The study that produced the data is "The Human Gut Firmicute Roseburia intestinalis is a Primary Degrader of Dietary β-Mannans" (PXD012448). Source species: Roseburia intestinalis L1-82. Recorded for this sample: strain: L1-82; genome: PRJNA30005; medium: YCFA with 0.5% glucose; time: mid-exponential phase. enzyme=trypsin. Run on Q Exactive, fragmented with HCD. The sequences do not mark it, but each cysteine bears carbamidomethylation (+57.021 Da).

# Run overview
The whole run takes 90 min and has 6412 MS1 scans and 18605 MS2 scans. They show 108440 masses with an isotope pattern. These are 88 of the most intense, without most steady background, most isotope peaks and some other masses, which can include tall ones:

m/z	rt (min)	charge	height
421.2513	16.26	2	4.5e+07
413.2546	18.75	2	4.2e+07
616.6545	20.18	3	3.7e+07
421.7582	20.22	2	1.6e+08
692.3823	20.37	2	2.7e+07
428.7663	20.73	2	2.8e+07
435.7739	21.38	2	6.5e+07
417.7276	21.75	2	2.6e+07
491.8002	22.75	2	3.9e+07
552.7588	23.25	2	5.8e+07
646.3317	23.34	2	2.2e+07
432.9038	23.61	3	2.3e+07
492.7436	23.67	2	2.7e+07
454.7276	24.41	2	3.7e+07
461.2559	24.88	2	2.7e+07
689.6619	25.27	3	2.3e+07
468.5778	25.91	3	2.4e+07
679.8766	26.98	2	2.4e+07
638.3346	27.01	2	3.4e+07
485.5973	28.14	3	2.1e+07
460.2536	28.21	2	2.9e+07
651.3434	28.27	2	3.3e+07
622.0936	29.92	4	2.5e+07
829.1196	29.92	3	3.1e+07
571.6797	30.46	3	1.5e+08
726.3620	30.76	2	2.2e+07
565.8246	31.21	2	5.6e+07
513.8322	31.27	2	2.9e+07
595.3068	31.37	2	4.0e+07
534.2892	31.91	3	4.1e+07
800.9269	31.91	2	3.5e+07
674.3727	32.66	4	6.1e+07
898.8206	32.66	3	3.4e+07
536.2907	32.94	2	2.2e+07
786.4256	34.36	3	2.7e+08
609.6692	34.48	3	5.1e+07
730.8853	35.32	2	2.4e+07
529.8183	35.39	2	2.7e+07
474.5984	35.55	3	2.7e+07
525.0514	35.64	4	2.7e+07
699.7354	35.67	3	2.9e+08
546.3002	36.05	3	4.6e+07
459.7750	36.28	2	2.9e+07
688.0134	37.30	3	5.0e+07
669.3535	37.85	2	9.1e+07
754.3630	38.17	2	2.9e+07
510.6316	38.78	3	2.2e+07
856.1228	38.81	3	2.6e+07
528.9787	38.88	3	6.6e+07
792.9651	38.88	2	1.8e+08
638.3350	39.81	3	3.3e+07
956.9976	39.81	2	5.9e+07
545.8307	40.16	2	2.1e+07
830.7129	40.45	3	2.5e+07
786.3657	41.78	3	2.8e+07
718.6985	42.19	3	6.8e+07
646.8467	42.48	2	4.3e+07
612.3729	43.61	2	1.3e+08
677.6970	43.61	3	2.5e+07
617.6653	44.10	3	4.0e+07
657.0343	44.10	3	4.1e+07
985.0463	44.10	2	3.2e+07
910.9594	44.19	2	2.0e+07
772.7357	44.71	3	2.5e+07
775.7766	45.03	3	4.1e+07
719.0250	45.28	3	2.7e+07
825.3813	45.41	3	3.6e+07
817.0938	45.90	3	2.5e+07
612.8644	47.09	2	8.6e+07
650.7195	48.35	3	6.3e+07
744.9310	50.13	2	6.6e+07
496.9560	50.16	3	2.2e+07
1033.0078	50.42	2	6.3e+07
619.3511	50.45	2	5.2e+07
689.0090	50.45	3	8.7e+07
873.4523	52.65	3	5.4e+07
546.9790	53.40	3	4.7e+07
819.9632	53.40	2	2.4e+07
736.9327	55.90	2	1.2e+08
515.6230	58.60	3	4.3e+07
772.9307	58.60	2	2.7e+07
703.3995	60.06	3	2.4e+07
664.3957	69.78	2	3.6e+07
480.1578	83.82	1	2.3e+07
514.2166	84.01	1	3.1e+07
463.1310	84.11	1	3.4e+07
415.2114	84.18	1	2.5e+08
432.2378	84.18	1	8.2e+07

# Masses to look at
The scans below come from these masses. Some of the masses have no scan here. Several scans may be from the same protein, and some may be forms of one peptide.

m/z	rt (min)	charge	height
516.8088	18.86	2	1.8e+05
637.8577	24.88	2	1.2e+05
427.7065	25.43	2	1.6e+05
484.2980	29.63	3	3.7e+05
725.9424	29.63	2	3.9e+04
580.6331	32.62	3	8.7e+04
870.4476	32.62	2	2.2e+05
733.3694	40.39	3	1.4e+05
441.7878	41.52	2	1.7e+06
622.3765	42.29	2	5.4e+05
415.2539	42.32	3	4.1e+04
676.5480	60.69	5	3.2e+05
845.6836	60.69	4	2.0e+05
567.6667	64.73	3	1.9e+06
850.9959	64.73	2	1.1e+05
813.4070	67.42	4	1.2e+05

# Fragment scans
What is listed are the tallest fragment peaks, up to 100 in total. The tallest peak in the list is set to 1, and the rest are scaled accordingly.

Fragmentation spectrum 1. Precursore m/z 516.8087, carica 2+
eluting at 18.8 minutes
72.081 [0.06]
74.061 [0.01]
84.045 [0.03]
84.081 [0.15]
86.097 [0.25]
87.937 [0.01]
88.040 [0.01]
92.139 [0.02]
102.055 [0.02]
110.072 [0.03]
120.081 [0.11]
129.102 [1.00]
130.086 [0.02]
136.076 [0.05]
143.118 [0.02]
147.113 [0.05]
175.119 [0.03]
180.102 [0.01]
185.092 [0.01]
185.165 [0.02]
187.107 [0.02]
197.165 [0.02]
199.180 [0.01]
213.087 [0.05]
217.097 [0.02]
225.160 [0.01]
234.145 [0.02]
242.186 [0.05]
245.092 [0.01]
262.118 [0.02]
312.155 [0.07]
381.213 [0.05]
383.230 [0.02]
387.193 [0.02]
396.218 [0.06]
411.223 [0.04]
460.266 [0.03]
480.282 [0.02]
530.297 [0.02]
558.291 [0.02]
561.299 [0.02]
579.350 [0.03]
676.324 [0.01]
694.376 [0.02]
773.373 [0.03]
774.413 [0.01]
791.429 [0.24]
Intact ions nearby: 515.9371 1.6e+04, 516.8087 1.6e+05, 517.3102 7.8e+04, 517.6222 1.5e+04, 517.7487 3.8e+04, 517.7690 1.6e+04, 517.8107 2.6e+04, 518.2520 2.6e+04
Assigned peaks: y1-H2O (129.102), imm(L/I) (86.097), y7 (791.429), imm(K-NH3) (84.081), imm(F) (120.081), internal PDV (312.155), imm(V) (72.081), y7++ (396.218), y3 (381.213), y1 (147.113), b2 (242.186), internal PDVV (411.223), y5 (579.350), y8++ (460.266), y2 (234.145), internal PDVVF (558.291), y4 (480.282), y1-NH3 (130.086), y6 (694.376), b2-NH3 (225.160), imm(D) (88.040)
Assignment: IKPDVVFSK (almost certain, 99%)
Protein: UDP-N-acetylglucosamine--N-acetylmuramyl-(pentapeptide) pyrophosphoryl-undecaprenol N-acetylglucosamine transferase (murG, C7G5S0)

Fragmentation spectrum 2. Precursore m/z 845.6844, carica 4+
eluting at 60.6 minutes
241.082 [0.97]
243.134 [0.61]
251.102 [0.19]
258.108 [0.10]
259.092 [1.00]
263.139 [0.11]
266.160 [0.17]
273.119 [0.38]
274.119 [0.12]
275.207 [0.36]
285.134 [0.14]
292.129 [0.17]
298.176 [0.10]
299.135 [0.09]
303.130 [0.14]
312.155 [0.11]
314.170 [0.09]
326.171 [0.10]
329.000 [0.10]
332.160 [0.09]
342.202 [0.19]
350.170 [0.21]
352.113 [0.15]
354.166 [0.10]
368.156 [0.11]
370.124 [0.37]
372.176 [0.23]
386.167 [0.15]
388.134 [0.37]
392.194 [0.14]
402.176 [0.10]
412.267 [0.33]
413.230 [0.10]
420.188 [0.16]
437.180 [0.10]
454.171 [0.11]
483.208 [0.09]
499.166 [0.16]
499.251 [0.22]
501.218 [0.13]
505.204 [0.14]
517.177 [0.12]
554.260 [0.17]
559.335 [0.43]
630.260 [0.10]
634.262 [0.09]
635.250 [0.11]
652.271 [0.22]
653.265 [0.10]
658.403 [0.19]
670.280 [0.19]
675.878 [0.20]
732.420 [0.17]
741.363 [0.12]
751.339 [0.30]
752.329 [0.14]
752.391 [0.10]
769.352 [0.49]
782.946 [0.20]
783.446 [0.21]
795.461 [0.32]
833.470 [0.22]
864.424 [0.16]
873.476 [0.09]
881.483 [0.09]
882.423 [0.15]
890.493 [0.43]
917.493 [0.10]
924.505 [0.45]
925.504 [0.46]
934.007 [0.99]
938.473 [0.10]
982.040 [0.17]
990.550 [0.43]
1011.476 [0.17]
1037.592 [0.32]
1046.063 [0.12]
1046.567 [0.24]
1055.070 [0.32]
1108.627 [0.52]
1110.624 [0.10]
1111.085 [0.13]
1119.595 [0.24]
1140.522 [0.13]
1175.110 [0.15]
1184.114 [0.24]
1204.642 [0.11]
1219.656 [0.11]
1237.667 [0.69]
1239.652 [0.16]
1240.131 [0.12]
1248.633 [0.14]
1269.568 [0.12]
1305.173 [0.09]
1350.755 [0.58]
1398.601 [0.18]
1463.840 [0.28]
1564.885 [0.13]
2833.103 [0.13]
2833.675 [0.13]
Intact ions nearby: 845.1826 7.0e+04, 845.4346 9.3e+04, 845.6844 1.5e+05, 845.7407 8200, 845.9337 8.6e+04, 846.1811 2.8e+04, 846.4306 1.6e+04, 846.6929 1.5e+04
Assigned peaks: internal EE (259.092), y16++ (934.007), internal EE-H2O (241.082), y10 (1237.667), internal LE (243.134), y11 (1350.755), y9 (1108.627), b7 (769.352), y7 13C (925.504), y7 (924.505), y4 (559.335), y15++ (890.493), y17++ (990.550), b3 (273.119), internal EEE (388.134), internal EEE-H2O (370.124), y2 (275.207), y3 (412.267), y8 (1037.592), y18++ (1055.070), y6 (795.461), b7-H2O (751.339), y12 (1463.840), y19++ (1119.595), y18-NH3++ (1046.567), y20++ (1184.114), internal LEE (372.176), y14++ (833.470), b6-H2O (652.271), y13++ 13C (783.446), internal SYV (350.170), y11++ (675.878), y13++ (782.946), internal SY (251.102), y5 (658.403), internal VLE (342.202), b6 (670.280), b12 (1398.601), internal GFS (292.129), y17-NH3++ (982.040), y12++ (732.420), b9 (1011.476), internal HK (266.160), b4 (420.188), b8-H2O (864.424), y20-H2O++ (1175.110), internal FH (285.134), y21++ (1248.633), a4 (392.194), internal SNT (303.130), b7-NH3 (752.329), b10 (1140.522), y13 (1564.885), internal LEEE (501.218), y19-NH3++ (1111.085), internal EEEE (517.177), internal GFS-H2O (274.119), y18-H2O++ (1046.063), y21-NH3++ (1240.131), b11 (1269.568), internal YV (263.139), y10-H2O (1219.656), y10+++ (413.230), b4-H2O (402.176), internal LEE-H2O (354.166), internal SYV-H2O (332.160), internal LEA (314.170), y15-H2O++ (881.483), y22++ (1305.173)
Assignment: SQGFSYVLEEEELSNTTLLEAIEHVFHKK with an M+2 precursor (almost certain, 99%)
Protein: UDP-N-acetylglucosamine--N-acetylmuramyl-(pentapeptide) pyrophosphoryl-undecaprenol N-acetylglucosamine transferase (murG, C7G5S0)

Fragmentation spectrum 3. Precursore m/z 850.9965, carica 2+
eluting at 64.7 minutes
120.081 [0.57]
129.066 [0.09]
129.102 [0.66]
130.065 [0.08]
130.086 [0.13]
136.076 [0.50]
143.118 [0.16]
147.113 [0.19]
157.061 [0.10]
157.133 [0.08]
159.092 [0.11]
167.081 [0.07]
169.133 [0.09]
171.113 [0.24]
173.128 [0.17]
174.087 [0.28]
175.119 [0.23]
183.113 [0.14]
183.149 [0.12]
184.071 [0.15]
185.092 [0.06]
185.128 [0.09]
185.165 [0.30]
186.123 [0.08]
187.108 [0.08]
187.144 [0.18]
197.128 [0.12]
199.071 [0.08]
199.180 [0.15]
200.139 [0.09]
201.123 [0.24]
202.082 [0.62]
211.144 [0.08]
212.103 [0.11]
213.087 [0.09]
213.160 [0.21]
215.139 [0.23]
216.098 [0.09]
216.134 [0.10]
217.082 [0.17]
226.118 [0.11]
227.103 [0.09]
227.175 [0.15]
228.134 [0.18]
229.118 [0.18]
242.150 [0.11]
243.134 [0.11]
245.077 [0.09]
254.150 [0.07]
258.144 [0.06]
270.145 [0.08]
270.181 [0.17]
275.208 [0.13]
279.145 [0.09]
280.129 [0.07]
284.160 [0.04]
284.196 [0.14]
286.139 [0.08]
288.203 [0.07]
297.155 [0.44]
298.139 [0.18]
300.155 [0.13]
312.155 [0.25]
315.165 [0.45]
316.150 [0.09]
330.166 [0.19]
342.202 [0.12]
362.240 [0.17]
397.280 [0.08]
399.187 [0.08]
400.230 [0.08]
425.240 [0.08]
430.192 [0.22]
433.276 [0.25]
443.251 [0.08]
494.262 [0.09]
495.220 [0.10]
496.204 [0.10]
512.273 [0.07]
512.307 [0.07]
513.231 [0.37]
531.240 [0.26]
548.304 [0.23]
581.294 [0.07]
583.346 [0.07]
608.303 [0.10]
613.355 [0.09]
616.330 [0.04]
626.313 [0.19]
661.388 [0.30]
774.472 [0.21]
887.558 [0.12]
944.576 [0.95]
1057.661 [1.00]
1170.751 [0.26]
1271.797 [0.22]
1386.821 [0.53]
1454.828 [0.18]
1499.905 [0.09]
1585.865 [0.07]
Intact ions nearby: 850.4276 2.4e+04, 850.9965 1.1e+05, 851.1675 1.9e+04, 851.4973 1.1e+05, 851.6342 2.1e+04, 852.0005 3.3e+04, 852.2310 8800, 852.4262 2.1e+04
Assigned peaks: y10 (1057.661), y9 (944.576), y1-H2O (129.102), b2 (202.082), y13 (1386.821), b3 (315.165), b3-H2O (297.155), b5-H2O (513.231), y6 (661.388), a2 (174.087), y11 (1170.751), b5 (531.240), y4 (433.276), internal IDT-H2O (312.155), internal IG (171.113), internal SI (201.123), internal TI (215.139), y5 (548.304), y12 (1271.797), b4 (430.192), y7 (774.472), internal IDT (330.166), b6-H2O (626.313), y1 (147.113), internal ID (229.118), internal TI-CO (187.144), b3-NH3 (298.139), internal SI-CO (173.128), y3 (362.240), internal DT (217.082), internal IG-CO (143.118), b2-H2O (184.071), internal II-CO (199.180), internal II (227.175), internal IIG (284.196), internal SI-H2O (183.113), y1-NH3 (130.086), internal LDA (300.155), y2 (275.208), y8 (887.558), internal TI-H2O (197.128), internal ILD (342.202), internal SK (216.134), y14 (1499.905), internal SID (316.150), internal IIGL (397.280), internal IDTI (443.251), internal DT-H2O (199.071)
Assignment: NSIDTIIGLILDASKK (almost certain, 99%)
Protein: UDP-N-acetylglucosamine--N-acetylmuramyl-(pentapeptide) pyrophosphoryl-undecaprenol N-acetylglucosamine transferase (murG, C7G5S0)

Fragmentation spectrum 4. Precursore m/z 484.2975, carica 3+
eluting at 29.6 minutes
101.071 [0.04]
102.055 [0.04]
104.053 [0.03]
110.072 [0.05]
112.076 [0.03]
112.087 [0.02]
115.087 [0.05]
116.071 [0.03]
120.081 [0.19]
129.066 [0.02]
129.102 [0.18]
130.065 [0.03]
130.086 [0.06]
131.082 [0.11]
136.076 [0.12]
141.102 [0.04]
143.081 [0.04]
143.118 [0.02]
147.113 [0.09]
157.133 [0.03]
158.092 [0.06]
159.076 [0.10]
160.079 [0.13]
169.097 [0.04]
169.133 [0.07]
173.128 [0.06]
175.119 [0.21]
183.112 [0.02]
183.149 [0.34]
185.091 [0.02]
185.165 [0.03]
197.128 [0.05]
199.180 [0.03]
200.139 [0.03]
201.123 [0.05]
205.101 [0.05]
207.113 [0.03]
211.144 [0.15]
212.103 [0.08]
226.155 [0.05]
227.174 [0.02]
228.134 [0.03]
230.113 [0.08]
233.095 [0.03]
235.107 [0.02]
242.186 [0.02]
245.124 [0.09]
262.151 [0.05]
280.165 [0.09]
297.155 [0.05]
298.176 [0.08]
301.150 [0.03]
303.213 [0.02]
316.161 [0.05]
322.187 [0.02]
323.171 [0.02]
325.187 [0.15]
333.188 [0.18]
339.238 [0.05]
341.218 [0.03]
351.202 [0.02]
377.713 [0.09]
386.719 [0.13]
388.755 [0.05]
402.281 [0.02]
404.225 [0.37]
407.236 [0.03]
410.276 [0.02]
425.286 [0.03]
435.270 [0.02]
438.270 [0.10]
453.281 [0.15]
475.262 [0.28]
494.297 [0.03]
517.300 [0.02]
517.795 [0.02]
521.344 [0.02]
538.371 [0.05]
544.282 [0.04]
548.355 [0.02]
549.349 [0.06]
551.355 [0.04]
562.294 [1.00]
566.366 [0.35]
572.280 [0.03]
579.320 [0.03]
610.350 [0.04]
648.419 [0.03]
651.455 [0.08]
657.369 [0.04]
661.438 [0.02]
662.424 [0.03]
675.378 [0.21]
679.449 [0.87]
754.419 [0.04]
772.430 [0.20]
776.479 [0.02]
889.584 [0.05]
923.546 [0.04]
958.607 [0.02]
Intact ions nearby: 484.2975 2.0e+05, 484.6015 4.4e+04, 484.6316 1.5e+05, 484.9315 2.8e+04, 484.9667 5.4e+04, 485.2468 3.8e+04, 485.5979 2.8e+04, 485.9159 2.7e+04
Assigned peaks: y6 (562.294), b6 (679.449), y4 (404.225), b5 (566.366), internal IP-CO (183.149), y5 (475.262), y1 (175.119), y7 (675.378), y8 (772.430), y3 (333.188), internal PNI (325.187), b4 (453.281), internal IP (211.144), y8++ (386.719), internal SA-CO (131.082), internal PNIL (438.270), internal SA (159.076), internal PLS-H2O (280.165), y2-NH3 (245.124), y8-H2O++ (377.713), internal PLS (298.176), internal PN (212.103), a6 (651.455), internal SAA (230.113), y1-NH3 (158.092), internal LS-CO (173.128), y2 (262.151), b8 (889.584), b7++ (388.755), y3-NH3 (316.161), internal AA-CO (115.087), internal LS (201.123), a5 (538.371), b2 (226.155), internal PNILI (551.355), y6-H2O (544.282), y7-H2O (657.369), y8-H2O (754.419), internal AA (143.081), a4 (425.286), b6-NH3 (662.424), internal NIL (341.218), internal NI (228.134), internal SAAA (301.150), internal NI-CO (200.139), internal IL-CO (199.180), b6-H2O (661.438), b4-H2O (435.270), b9-H2O (958.607), b3-H2O (322.187), imm(R-NH3) (112.087), internal IL (227.174), b3-NH3 (323.171), b5-H2O (548.355), internal LS-H2O (183.112)
Assignment: KPNILIPLSAAASR (almost certain, 99%)
Protein: UDP-N-acetylglucosamine--N-acetylmuramyl-(pentapeptide) pyrophosphoryl-undecaprenol N-acetylglucosamine transferase (murG, C7G5S0)
Looks chimeric with: MTPAQFQVFVKR/3 at m/z 484.60, with b2 (233.095), y2 (303.213), y3 (402.281), y4 (549.349), y5 (648.419), y6 (776.479), y7 (923.546)

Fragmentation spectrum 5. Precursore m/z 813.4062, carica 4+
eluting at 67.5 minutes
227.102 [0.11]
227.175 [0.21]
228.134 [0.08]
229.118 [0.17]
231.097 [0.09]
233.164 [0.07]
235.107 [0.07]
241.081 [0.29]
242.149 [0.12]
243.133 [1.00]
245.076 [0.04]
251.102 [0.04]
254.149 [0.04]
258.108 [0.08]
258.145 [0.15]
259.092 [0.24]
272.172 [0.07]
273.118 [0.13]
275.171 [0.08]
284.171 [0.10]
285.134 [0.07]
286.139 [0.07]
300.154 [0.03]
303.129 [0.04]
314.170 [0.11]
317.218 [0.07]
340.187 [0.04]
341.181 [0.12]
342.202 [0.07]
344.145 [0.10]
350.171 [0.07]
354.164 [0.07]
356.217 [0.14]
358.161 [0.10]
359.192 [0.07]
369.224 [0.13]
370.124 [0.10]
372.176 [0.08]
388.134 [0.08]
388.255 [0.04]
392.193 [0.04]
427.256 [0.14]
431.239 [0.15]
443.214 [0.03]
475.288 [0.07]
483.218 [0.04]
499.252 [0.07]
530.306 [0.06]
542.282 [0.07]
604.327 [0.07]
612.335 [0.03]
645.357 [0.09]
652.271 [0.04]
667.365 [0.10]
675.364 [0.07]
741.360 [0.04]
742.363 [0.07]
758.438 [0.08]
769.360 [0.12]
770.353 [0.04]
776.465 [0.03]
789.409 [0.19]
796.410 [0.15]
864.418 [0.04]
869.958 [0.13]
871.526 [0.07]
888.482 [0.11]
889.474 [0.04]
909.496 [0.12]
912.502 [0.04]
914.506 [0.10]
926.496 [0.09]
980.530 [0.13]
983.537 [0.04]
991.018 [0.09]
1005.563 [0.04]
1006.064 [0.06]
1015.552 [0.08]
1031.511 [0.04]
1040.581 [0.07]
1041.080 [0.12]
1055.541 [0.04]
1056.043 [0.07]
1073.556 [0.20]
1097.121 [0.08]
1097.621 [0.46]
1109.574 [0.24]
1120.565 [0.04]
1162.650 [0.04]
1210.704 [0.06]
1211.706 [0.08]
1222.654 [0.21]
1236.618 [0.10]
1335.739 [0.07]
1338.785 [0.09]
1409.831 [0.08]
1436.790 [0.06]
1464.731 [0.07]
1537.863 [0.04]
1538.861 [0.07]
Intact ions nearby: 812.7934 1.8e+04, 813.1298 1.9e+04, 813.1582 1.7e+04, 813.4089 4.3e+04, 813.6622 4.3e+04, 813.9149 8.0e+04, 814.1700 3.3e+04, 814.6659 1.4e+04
Assigned peaks: y9 (1109.574), y10 (1222.654), y3 (431.239), y6 (796.410), internal LLEA (427.256), internal LLE (356.217), y8 (980.530), b3 (273.118), y15++ (869.958), y7 (909.496), internal LEA (314.170), internal EEE-H2O (370.124), y5 (667.365), y2 (284.171), y16++ (926.496), y17++ (991.018), internal LEE (372.176), internal EEE (388.134), y11 (1335.739), internal SYV (350.171), internal VLE (342.202), y18++ 13C (1056.043), internal LEE-H2O (354.164), y12 (1436.790), y4 (530.306), y18++ (1055.541), internal SNT (303.129), b6-H2O (652.271), b8-H2O (864.418), internal EAIE (443.214)
Assignment: SQGFSYVLEEEELSNTTLLEAIEHVFHK with an M+1 precursor (almost certain, 99%)
Protein: UDP-N-acetylglucosamine--N-acetylmuramyl-(pentapeptide) pyrophosphoryl-undecaprenol N-acetylglucosamine transferase (murG, C7G5S0)

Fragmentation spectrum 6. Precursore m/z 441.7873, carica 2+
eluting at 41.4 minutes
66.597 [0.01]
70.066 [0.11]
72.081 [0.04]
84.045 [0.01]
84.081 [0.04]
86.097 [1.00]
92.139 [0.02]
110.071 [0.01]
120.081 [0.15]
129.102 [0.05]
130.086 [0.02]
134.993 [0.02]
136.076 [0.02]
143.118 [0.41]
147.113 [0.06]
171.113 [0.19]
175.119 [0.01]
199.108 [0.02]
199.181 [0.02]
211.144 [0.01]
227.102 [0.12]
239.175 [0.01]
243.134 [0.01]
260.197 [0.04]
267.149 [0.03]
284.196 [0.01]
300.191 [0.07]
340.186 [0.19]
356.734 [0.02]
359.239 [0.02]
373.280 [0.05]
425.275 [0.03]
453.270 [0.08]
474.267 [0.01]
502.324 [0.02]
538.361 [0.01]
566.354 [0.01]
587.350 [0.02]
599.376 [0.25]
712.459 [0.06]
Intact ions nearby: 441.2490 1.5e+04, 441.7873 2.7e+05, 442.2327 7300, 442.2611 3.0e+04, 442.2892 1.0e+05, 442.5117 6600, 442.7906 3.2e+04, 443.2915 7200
Assigned peaks: imm(L/I) (86.097), a2 (143.118), y5 (599.376), internal LPE (340.186), b2 (171.113), internal PE (227.102), imm(P) (70.066), internal LLPE (453.270), y5++ (300.191), y1 (147.113), y6 (712.459), y3 (373.280), y1-H2O (129.102), imm(K-NH3) (84.081), y2 (260.197), y4 (502.324), internal PE-CO (199.108), y1-NH3 (130.086), y6++ (356.734), b3 (284.196), imm(E-H2O) (84.045), internal LP (211.144), internal EL (243.134)
Assignment: GLLPELLK (almost certain, 99%)
Protein: UDP-N-acetylglucosamine--N-acetylmuramyl-(pentapeptide) pyrophosphoryl-undecaprenol N-acetylglucosamine transferase (murG, C7G5S0)

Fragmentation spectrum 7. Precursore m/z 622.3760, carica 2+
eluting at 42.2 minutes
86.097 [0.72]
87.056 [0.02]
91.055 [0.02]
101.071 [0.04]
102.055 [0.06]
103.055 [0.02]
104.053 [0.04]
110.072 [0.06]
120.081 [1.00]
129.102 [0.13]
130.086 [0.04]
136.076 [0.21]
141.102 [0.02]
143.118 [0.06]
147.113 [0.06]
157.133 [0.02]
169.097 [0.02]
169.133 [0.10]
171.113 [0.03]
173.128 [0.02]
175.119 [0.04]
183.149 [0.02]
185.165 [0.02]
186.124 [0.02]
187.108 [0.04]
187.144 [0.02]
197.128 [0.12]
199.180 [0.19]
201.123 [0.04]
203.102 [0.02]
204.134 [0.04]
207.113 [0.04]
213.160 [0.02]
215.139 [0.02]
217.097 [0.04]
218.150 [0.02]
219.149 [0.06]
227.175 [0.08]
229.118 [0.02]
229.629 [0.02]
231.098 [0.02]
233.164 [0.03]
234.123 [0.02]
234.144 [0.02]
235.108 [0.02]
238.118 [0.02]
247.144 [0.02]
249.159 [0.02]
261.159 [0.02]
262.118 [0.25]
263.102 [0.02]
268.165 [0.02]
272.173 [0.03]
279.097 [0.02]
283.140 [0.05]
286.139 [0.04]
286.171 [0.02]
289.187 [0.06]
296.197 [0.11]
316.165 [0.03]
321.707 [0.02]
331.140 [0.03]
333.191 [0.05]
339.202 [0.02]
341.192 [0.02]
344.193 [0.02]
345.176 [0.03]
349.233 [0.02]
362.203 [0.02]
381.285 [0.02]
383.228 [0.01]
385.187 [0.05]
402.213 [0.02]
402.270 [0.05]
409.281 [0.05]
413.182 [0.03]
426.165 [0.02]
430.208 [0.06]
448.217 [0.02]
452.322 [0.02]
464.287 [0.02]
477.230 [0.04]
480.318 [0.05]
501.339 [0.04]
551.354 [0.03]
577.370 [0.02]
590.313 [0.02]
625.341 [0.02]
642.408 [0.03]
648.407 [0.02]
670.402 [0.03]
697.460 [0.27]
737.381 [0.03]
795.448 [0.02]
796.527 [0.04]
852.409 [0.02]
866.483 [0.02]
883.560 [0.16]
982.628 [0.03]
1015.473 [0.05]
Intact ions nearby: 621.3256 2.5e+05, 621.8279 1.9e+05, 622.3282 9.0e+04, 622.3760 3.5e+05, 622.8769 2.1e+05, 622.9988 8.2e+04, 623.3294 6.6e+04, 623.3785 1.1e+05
Assigned peaks: imm(F) (120.081), imm(L/I) (86.097), y7 (697.460), b3 (262.118), y9 (883.560), y1-H2O (129.102), internal VP (197.128), internal VPV (296.197), internal VP-CO (169.133), y1 (147.113), b5-H2O (430.208), internal FV-CO (219.149), y3 (289.187), y4 (402.270), internal PVVL (409.281), internal PVVLA (480.318), internal VS (187.108), y1-NH3 (130.086), y2-NH3 (201.123), y8 (796.527), y5 (501.339), internal PVVLAA (551.354), y10 (982.628), internal VS-H2O (169.097), a2 (87.056), internal VL-CO (185.165), y2 (218.150), internal VL (213.160), b5 (448.217), internal FV (247.144), a3 (234.123), y7++ (349.233), internal VSVP (383.228)
Assignment: GGFVSVPVVLAAK (almost certain, 99%)
Protein: UDP-N-acetylglucosamine--N-acetylmuramyl-(pentapeptide) pyrophosphoryl-undecaprenol N-acetylglucosamine transferase (murG, C7G5S0)
Looks chimeric with: ILYDFLDQSK/2 at m/z 621.33, with b2 (227.175), y2 (234.144), y3 (362.203), y4 (477.230), y5 (590.313), y6 (737.381), y7 (852.409), y8 (1015.473)

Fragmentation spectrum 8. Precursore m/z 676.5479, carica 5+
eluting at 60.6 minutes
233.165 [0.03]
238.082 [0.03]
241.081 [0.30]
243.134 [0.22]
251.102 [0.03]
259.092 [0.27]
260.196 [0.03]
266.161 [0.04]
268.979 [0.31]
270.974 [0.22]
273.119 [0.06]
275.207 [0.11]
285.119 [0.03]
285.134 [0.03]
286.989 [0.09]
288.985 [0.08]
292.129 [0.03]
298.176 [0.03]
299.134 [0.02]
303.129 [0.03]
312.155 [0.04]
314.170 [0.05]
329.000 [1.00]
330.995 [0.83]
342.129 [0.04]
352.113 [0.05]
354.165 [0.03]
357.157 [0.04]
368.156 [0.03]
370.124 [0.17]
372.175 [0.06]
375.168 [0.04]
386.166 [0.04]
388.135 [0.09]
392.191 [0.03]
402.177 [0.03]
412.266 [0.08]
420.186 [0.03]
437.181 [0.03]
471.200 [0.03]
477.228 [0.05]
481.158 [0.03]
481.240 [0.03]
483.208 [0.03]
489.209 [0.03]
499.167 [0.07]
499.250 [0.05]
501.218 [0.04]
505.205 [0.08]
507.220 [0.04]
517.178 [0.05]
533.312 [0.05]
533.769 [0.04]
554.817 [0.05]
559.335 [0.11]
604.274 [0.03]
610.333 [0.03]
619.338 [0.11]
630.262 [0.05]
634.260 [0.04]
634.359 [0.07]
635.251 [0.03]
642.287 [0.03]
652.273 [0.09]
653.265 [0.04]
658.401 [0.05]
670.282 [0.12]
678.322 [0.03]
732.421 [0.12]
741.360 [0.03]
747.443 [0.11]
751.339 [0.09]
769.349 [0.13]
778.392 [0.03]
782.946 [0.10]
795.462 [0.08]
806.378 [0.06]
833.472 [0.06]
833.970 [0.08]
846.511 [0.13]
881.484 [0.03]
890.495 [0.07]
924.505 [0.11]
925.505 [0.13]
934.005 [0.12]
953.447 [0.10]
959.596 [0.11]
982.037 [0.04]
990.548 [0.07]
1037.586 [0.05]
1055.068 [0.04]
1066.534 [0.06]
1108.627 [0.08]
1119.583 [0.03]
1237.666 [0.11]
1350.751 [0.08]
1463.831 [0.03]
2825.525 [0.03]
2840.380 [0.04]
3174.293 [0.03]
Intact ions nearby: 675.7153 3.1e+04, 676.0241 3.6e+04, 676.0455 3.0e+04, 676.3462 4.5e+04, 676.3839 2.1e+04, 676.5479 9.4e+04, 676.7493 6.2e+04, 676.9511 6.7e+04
Assigned peaks: internal EEE-H2O (370.124), y7 13C (925.505), b7 (769.349), y12++ (732.421), b6 (670.282), y16++ (934.005), y10++ (619.338), y10 (1237.666), y7 (924.505), y4 (559.335), y2 (275.207), y13++ (782.946), internal EEE (388.135), b7-H2O (751.339), b6-H2O (652.273), y3 (412.266), y6 (795.462), y9 (1108.627), y14++ 13C (833.970), y11 (1350.751), y17++ (990.548), y15++ (890.495), b3 (273.119), internal LEE (372.175), y14++ (833.472), y9++ (554.817), y8 (1037.586), y5 (658.401), internal LEA (314.170), internal EEEE (517.178), b5 (507.220), internal LEEE (501.218), y18++ (1055.068), y17-NH3++ (982.037), b4 (420.186), y15-H2O++ (881.484), internal SNT-H2O (285.119), y10-H2O++ (610.333), internal LEE-H2O (354.165), a7 (741.360), b5-H2O (489.209), b4-H2O (402.177), internal GFS (292.129), a4 (392.191), y12 (1463.831), internal SNT (303.129), a6 (642.287), y19++ (1119.583)
Assignment: SQGFSYVLEEEELSNTTLLEAIEHVFHKK with an M+1 precursor (almost certain, 99%)
Protein: UDP-N-acetylglucosamine--N-acetylmuramyl-(pentapeptide) pyrophosphoryl-undecaprenol N-acetylglucosamine transferase (murG, C7G5S0)

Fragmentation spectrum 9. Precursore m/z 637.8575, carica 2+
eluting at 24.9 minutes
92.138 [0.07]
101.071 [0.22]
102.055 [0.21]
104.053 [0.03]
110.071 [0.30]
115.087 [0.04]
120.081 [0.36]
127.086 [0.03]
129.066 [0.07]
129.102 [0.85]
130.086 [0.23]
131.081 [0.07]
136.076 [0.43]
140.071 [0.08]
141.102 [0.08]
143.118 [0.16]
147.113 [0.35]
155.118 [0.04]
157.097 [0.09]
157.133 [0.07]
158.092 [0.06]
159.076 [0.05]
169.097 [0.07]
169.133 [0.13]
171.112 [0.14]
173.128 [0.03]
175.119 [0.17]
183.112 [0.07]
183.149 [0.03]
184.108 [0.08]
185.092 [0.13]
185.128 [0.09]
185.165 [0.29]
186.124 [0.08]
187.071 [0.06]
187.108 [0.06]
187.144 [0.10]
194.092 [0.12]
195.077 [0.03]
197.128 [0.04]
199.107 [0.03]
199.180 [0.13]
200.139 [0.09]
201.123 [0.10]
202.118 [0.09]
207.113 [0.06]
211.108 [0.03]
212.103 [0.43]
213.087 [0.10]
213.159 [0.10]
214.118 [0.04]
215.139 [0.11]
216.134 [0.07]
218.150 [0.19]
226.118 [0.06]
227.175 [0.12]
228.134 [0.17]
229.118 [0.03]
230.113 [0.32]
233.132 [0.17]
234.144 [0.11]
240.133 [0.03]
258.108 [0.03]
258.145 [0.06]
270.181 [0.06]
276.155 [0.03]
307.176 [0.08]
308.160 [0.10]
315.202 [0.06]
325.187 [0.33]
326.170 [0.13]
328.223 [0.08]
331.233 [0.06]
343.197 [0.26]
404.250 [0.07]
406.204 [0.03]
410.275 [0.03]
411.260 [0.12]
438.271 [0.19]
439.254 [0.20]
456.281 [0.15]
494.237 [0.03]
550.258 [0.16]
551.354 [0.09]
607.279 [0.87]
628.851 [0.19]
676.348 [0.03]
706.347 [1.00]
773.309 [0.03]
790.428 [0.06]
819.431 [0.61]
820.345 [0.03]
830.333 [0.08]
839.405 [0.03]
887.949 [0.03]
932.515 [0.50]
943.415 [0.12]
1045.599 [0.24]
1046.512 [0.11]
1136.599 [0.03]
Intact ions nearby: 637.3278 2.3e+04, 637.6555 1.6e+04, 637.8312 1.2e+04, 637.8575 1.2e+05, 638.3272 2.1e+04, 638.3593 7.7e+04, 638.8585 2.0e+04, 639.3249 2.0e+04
Assigned peaks: y8 (706.347), y7 (607.279), internal VG-CO (129.102), y9 (819.431), y10 (932.515), b2-H2O (212.103), b3-H2O (325.187), b2 (230.113), internal IV-CO (185.165), b3 (343.197), y11 (1045.599), a1 (101.071), b4-NH3 (439.254), precursor-H2O++ (628.851), b4-H2O (438.271), y1 (175.119), y6 (550.258), b4 (456.281), internal IL-CO (199.180), b3-NH3 (326.170), internal IL (227.175), internal TI (215.139), internal IV (213.159), internal TI-CO (187.144), b2-NH3 (213.087), a2 (202.118), internal VG (157.097), b5-H2O (551.354), internal TIL (328.223), y1-NH3 (158.092), a3 (315.202), internal IVG (270.181), internal VGG (214.118), internal TI-H2O (197.128), y4 (406.204)
Assignment: QTILIVGGSSGSR (almost certain, 99%)
Protein: UDP-N-acetylglucosamine--N-acetylmuramyl-(pentapeptide) pyrophosphoryl-undecaprenol N-acetylglucosamine transferase (murG, C7G5S0)

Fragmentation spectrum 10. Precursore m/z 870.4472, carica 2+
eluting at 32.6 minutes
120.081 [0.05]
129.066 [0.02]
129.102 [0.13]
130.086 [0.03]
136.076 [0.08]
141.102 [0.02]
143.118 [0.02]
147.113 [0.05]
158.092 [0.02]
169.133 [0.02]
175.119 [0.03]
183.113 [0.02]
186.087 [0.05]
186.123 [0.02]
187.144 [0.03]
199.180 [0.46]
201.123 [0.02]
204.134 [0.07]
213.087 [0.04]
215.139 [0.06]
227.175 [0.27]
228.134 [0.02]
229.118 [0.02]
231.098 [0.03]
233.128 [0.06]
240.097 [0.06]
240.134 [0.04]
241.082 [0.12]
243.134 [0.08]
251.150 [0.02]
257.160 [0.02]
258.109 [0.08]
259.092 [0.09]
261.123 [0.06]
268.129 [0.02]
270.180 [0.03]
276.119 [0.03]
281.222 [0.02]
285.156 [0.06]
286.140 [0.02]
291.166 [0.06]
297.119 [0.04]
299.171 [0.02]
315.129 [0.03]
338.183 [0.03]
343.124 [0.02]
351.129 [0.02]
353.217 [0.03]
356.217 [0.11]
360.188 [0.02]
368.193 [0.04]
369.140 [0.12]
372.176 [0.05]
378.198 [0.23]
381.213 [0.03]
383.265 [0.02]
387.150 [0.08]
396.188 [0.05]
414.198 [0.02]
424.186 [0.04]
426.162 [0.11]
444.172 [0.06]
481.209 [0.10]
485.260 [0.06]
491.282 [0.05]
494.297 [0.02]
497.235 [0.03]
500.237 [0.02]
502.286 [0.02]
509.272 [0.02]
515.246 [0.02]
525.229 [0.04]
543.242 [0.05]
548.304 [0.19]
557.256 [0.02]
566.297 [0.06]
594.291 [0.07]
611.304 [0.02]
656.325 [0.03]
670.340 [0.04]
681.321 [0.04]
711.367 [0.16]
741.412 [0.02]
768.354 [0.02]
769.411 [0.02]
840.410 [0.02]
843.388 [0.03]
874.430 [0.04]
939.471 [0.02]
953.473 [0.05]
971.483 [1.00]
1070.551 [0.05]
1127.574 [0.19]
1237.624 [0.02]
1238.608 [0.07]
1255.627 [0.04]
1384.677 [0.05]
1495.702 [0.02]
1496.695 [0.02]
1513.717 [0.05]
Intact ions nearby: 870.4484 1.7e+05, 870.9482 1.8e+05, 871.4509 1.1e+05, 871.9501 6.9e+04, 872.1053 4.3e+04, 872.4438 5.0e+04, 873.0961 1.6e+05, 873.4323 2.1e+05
Assigned peaks: y9 (971.483), a2 (199.180), b2 (227.175), y4 (378.198), y11 (1127.574), y6 (548.304), y7 (711.367), y1-H2O (129.102), internal EE-H2O (241.082), internal EEQ-H2O (369.140), b3 (356.217), internal PYYG (481.209), internal EE (259.092), imm(Y) (136.076), internal IE (243.134), internal EEQ (387.150), internal EQ (258.109), y2 (204.134), internal PYYGI (594.291), y12-NH3 (1238.608), internal EEQG (444.172), y3 (291.166), internal QGV (285.156), internal PY (261.123), internal EQ-H2O (240.097), internal PY-CO (233.128), b4 (485.260), internal IE-CO (215.139), y10 (1070.551), y9-H2O (953.473), internal IEE (372.176), y1 (147.113), y13 (1384.677), internal QG (186.087), y14 (1513.717), y5 (491.282), y12 (1255.627), internal PYY (424.186), b6 (670.340), internal EQG-H2O (297.119), y8 (874.430), internal PYYGIS (681.321), internal EQG (315.129), internal EE-CO (231.098), y1-NH3 (130.086), internal YYGI (497.235), internal IS (201.123), internal IEEQ (500.237), y2-H2O (186.123), a7 (741.412), internal QG-CO (158.092), y4-H2O (360.188), b7 (769.411), y14-NH3 (1496.695), y12-H2O (1237.624), internal EQGV (414.198), y14-H2O (1495.702), internal IS-H2O (183.113)
Assignment: LIEEQGVPYYGISSGK (almost certain, 99%)
Protein: UDP-N-acetylglucosamine--N-acetylmuramyl-(pentapeptide) pyrophosphoryl-undecaprenol N-acetylglucosamine transferase (murG, C7G5S0)

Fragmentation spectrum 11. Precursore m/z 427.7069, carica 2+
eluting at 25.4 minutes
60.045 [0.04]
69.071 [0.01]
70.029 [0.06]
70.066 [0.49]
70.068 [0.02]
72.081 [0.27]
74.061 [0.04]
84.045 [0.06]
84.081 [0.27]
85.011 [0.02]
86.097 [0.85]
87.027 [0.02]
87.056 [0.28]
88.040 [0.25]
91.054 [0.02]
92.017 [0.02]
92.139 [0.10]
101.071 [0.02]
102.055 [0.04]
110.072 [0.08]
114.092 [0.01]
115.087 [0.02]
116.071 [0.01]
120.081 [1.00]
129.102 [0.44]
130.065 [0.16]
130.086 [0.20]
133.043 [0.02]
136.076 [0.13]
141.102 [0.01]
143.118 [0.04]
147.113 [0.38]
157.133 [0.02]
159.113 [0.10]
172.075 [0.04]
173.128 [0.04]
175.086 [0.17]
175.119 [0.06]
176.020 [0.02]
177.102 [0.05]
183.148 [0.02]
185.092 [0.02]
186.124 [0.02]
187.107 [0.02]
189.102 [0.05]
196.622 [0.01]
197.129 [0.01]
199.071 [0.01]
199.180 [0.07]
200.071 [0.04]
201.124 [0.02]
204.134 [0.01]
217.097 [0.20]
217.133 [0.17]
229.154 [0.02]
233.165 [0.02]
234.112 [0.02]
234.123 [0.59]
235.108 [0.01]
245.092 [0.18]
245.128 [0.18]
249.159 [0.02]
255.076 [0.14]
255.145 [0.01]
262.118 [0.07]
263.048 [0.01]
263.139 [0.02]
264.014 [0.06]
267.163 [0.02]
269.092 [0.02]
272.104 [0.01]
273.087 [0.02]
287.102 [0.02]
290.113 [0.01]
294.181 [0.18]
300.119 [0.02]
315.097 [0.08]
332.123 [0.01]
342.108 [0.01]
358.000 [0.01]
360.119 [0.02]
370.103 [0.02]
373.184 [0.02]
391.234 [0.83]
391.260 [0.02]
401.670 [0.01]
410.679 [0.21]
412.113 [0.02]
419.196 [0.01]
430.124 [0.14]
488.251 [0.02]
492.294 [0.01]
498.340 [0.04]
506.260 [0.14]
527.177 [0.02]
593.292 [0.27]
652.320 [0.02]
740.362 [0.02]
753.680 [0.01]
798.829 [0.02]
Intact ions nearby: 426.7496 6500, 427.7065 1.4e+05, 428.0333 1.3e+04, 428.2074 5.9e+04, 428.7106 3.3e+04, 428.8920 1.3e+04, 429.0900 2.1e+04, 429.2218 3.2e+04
Assigned peaks: imm(F) (120.081), y3 (391.234), a2 (234.123), imm(P) (70.066), y1-H2O (129.102), y1 (147.113), a1 (87.056), imm(K-NH3) (84.081), y5 (593.292), imm(D) (88.040), internal FS-H2O (217.097), y1-NH3 (130.086), b2-NH3 (245.092), internal PF (245.128), y2 (294.181), internal PF-CO (217.133), y4 (506.260), b2 (262.118), imm(S) (60.045), internal SDP (300.119), y6 (740.362), y4-H2O (488.251), internal FS (235.108), b3-NH3 (332.123), precursor-NH3++ (419.196)
Assignment: NFSDPFK (almost certain, 99%)
Protein: UDP-N-acetylglucosamine--N-acetylmuramyl-(pentapeptide) pyrophosphoryl-undecaprenol N-acetylglucosamine transferase (murG, C7G5S0)

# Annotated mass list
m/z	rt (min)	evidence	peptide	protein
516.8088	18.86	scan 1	IKPDVVFSK	murG
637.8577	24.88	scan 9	QTILIVGGSSGSR	murG
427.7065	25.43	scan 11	NFSDPFK	murG
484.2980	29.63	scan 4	KPNILIPLSAAASR	murG
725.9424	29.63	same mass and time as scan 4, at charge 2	KPNILIPLSAAASR	murG
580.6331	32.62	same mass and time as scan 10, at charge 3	LIEEQGVPYYGISSGK	murG
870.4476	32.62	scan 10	LIEEQGVPYYGISSGK	murG
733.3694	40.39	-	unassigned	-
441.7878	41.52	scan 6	GLLPELLK	murG
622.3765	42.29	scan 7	GGFVSVPVVLAAK	murG
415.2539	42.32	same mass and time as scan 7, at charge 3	GGFVSVPVVLAAK	murG
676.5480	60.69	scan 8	SQGFSYVLEEEELSNTTLLEAIEHVFHKK with an M+1 precursor	murG
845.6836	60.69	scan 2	SQGFSYVLEEEELSNTTLLEAIEHVFHKK with an M+2 precursor	murG
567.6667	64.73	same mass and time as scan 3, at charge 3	NSIDTIIGLILDASKK	murG
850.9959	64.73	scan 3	NSIDTIIGLILDASKK	murG
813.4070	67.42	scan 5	SQGFSYVLEEEELSNTTLLEAIEHVFHK with an M+1 precursor	murG

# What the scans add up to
- Scans 1, 2, 3, 4, 5, 6, 7, 8, 9, 10 and 11: 10 peptides of UDP-N-acetylglucosamine--N-acetylmuramyl-(pentapeptide) pyrophosphoryl-undecaprenol N-acetylglucosamine transferase (murG, C7G5S0). These scans cover residues 53-68, 77-83, 98-119, 195-207, 215-222, 282-295, 307-335 and 349-364 of its 364 residues.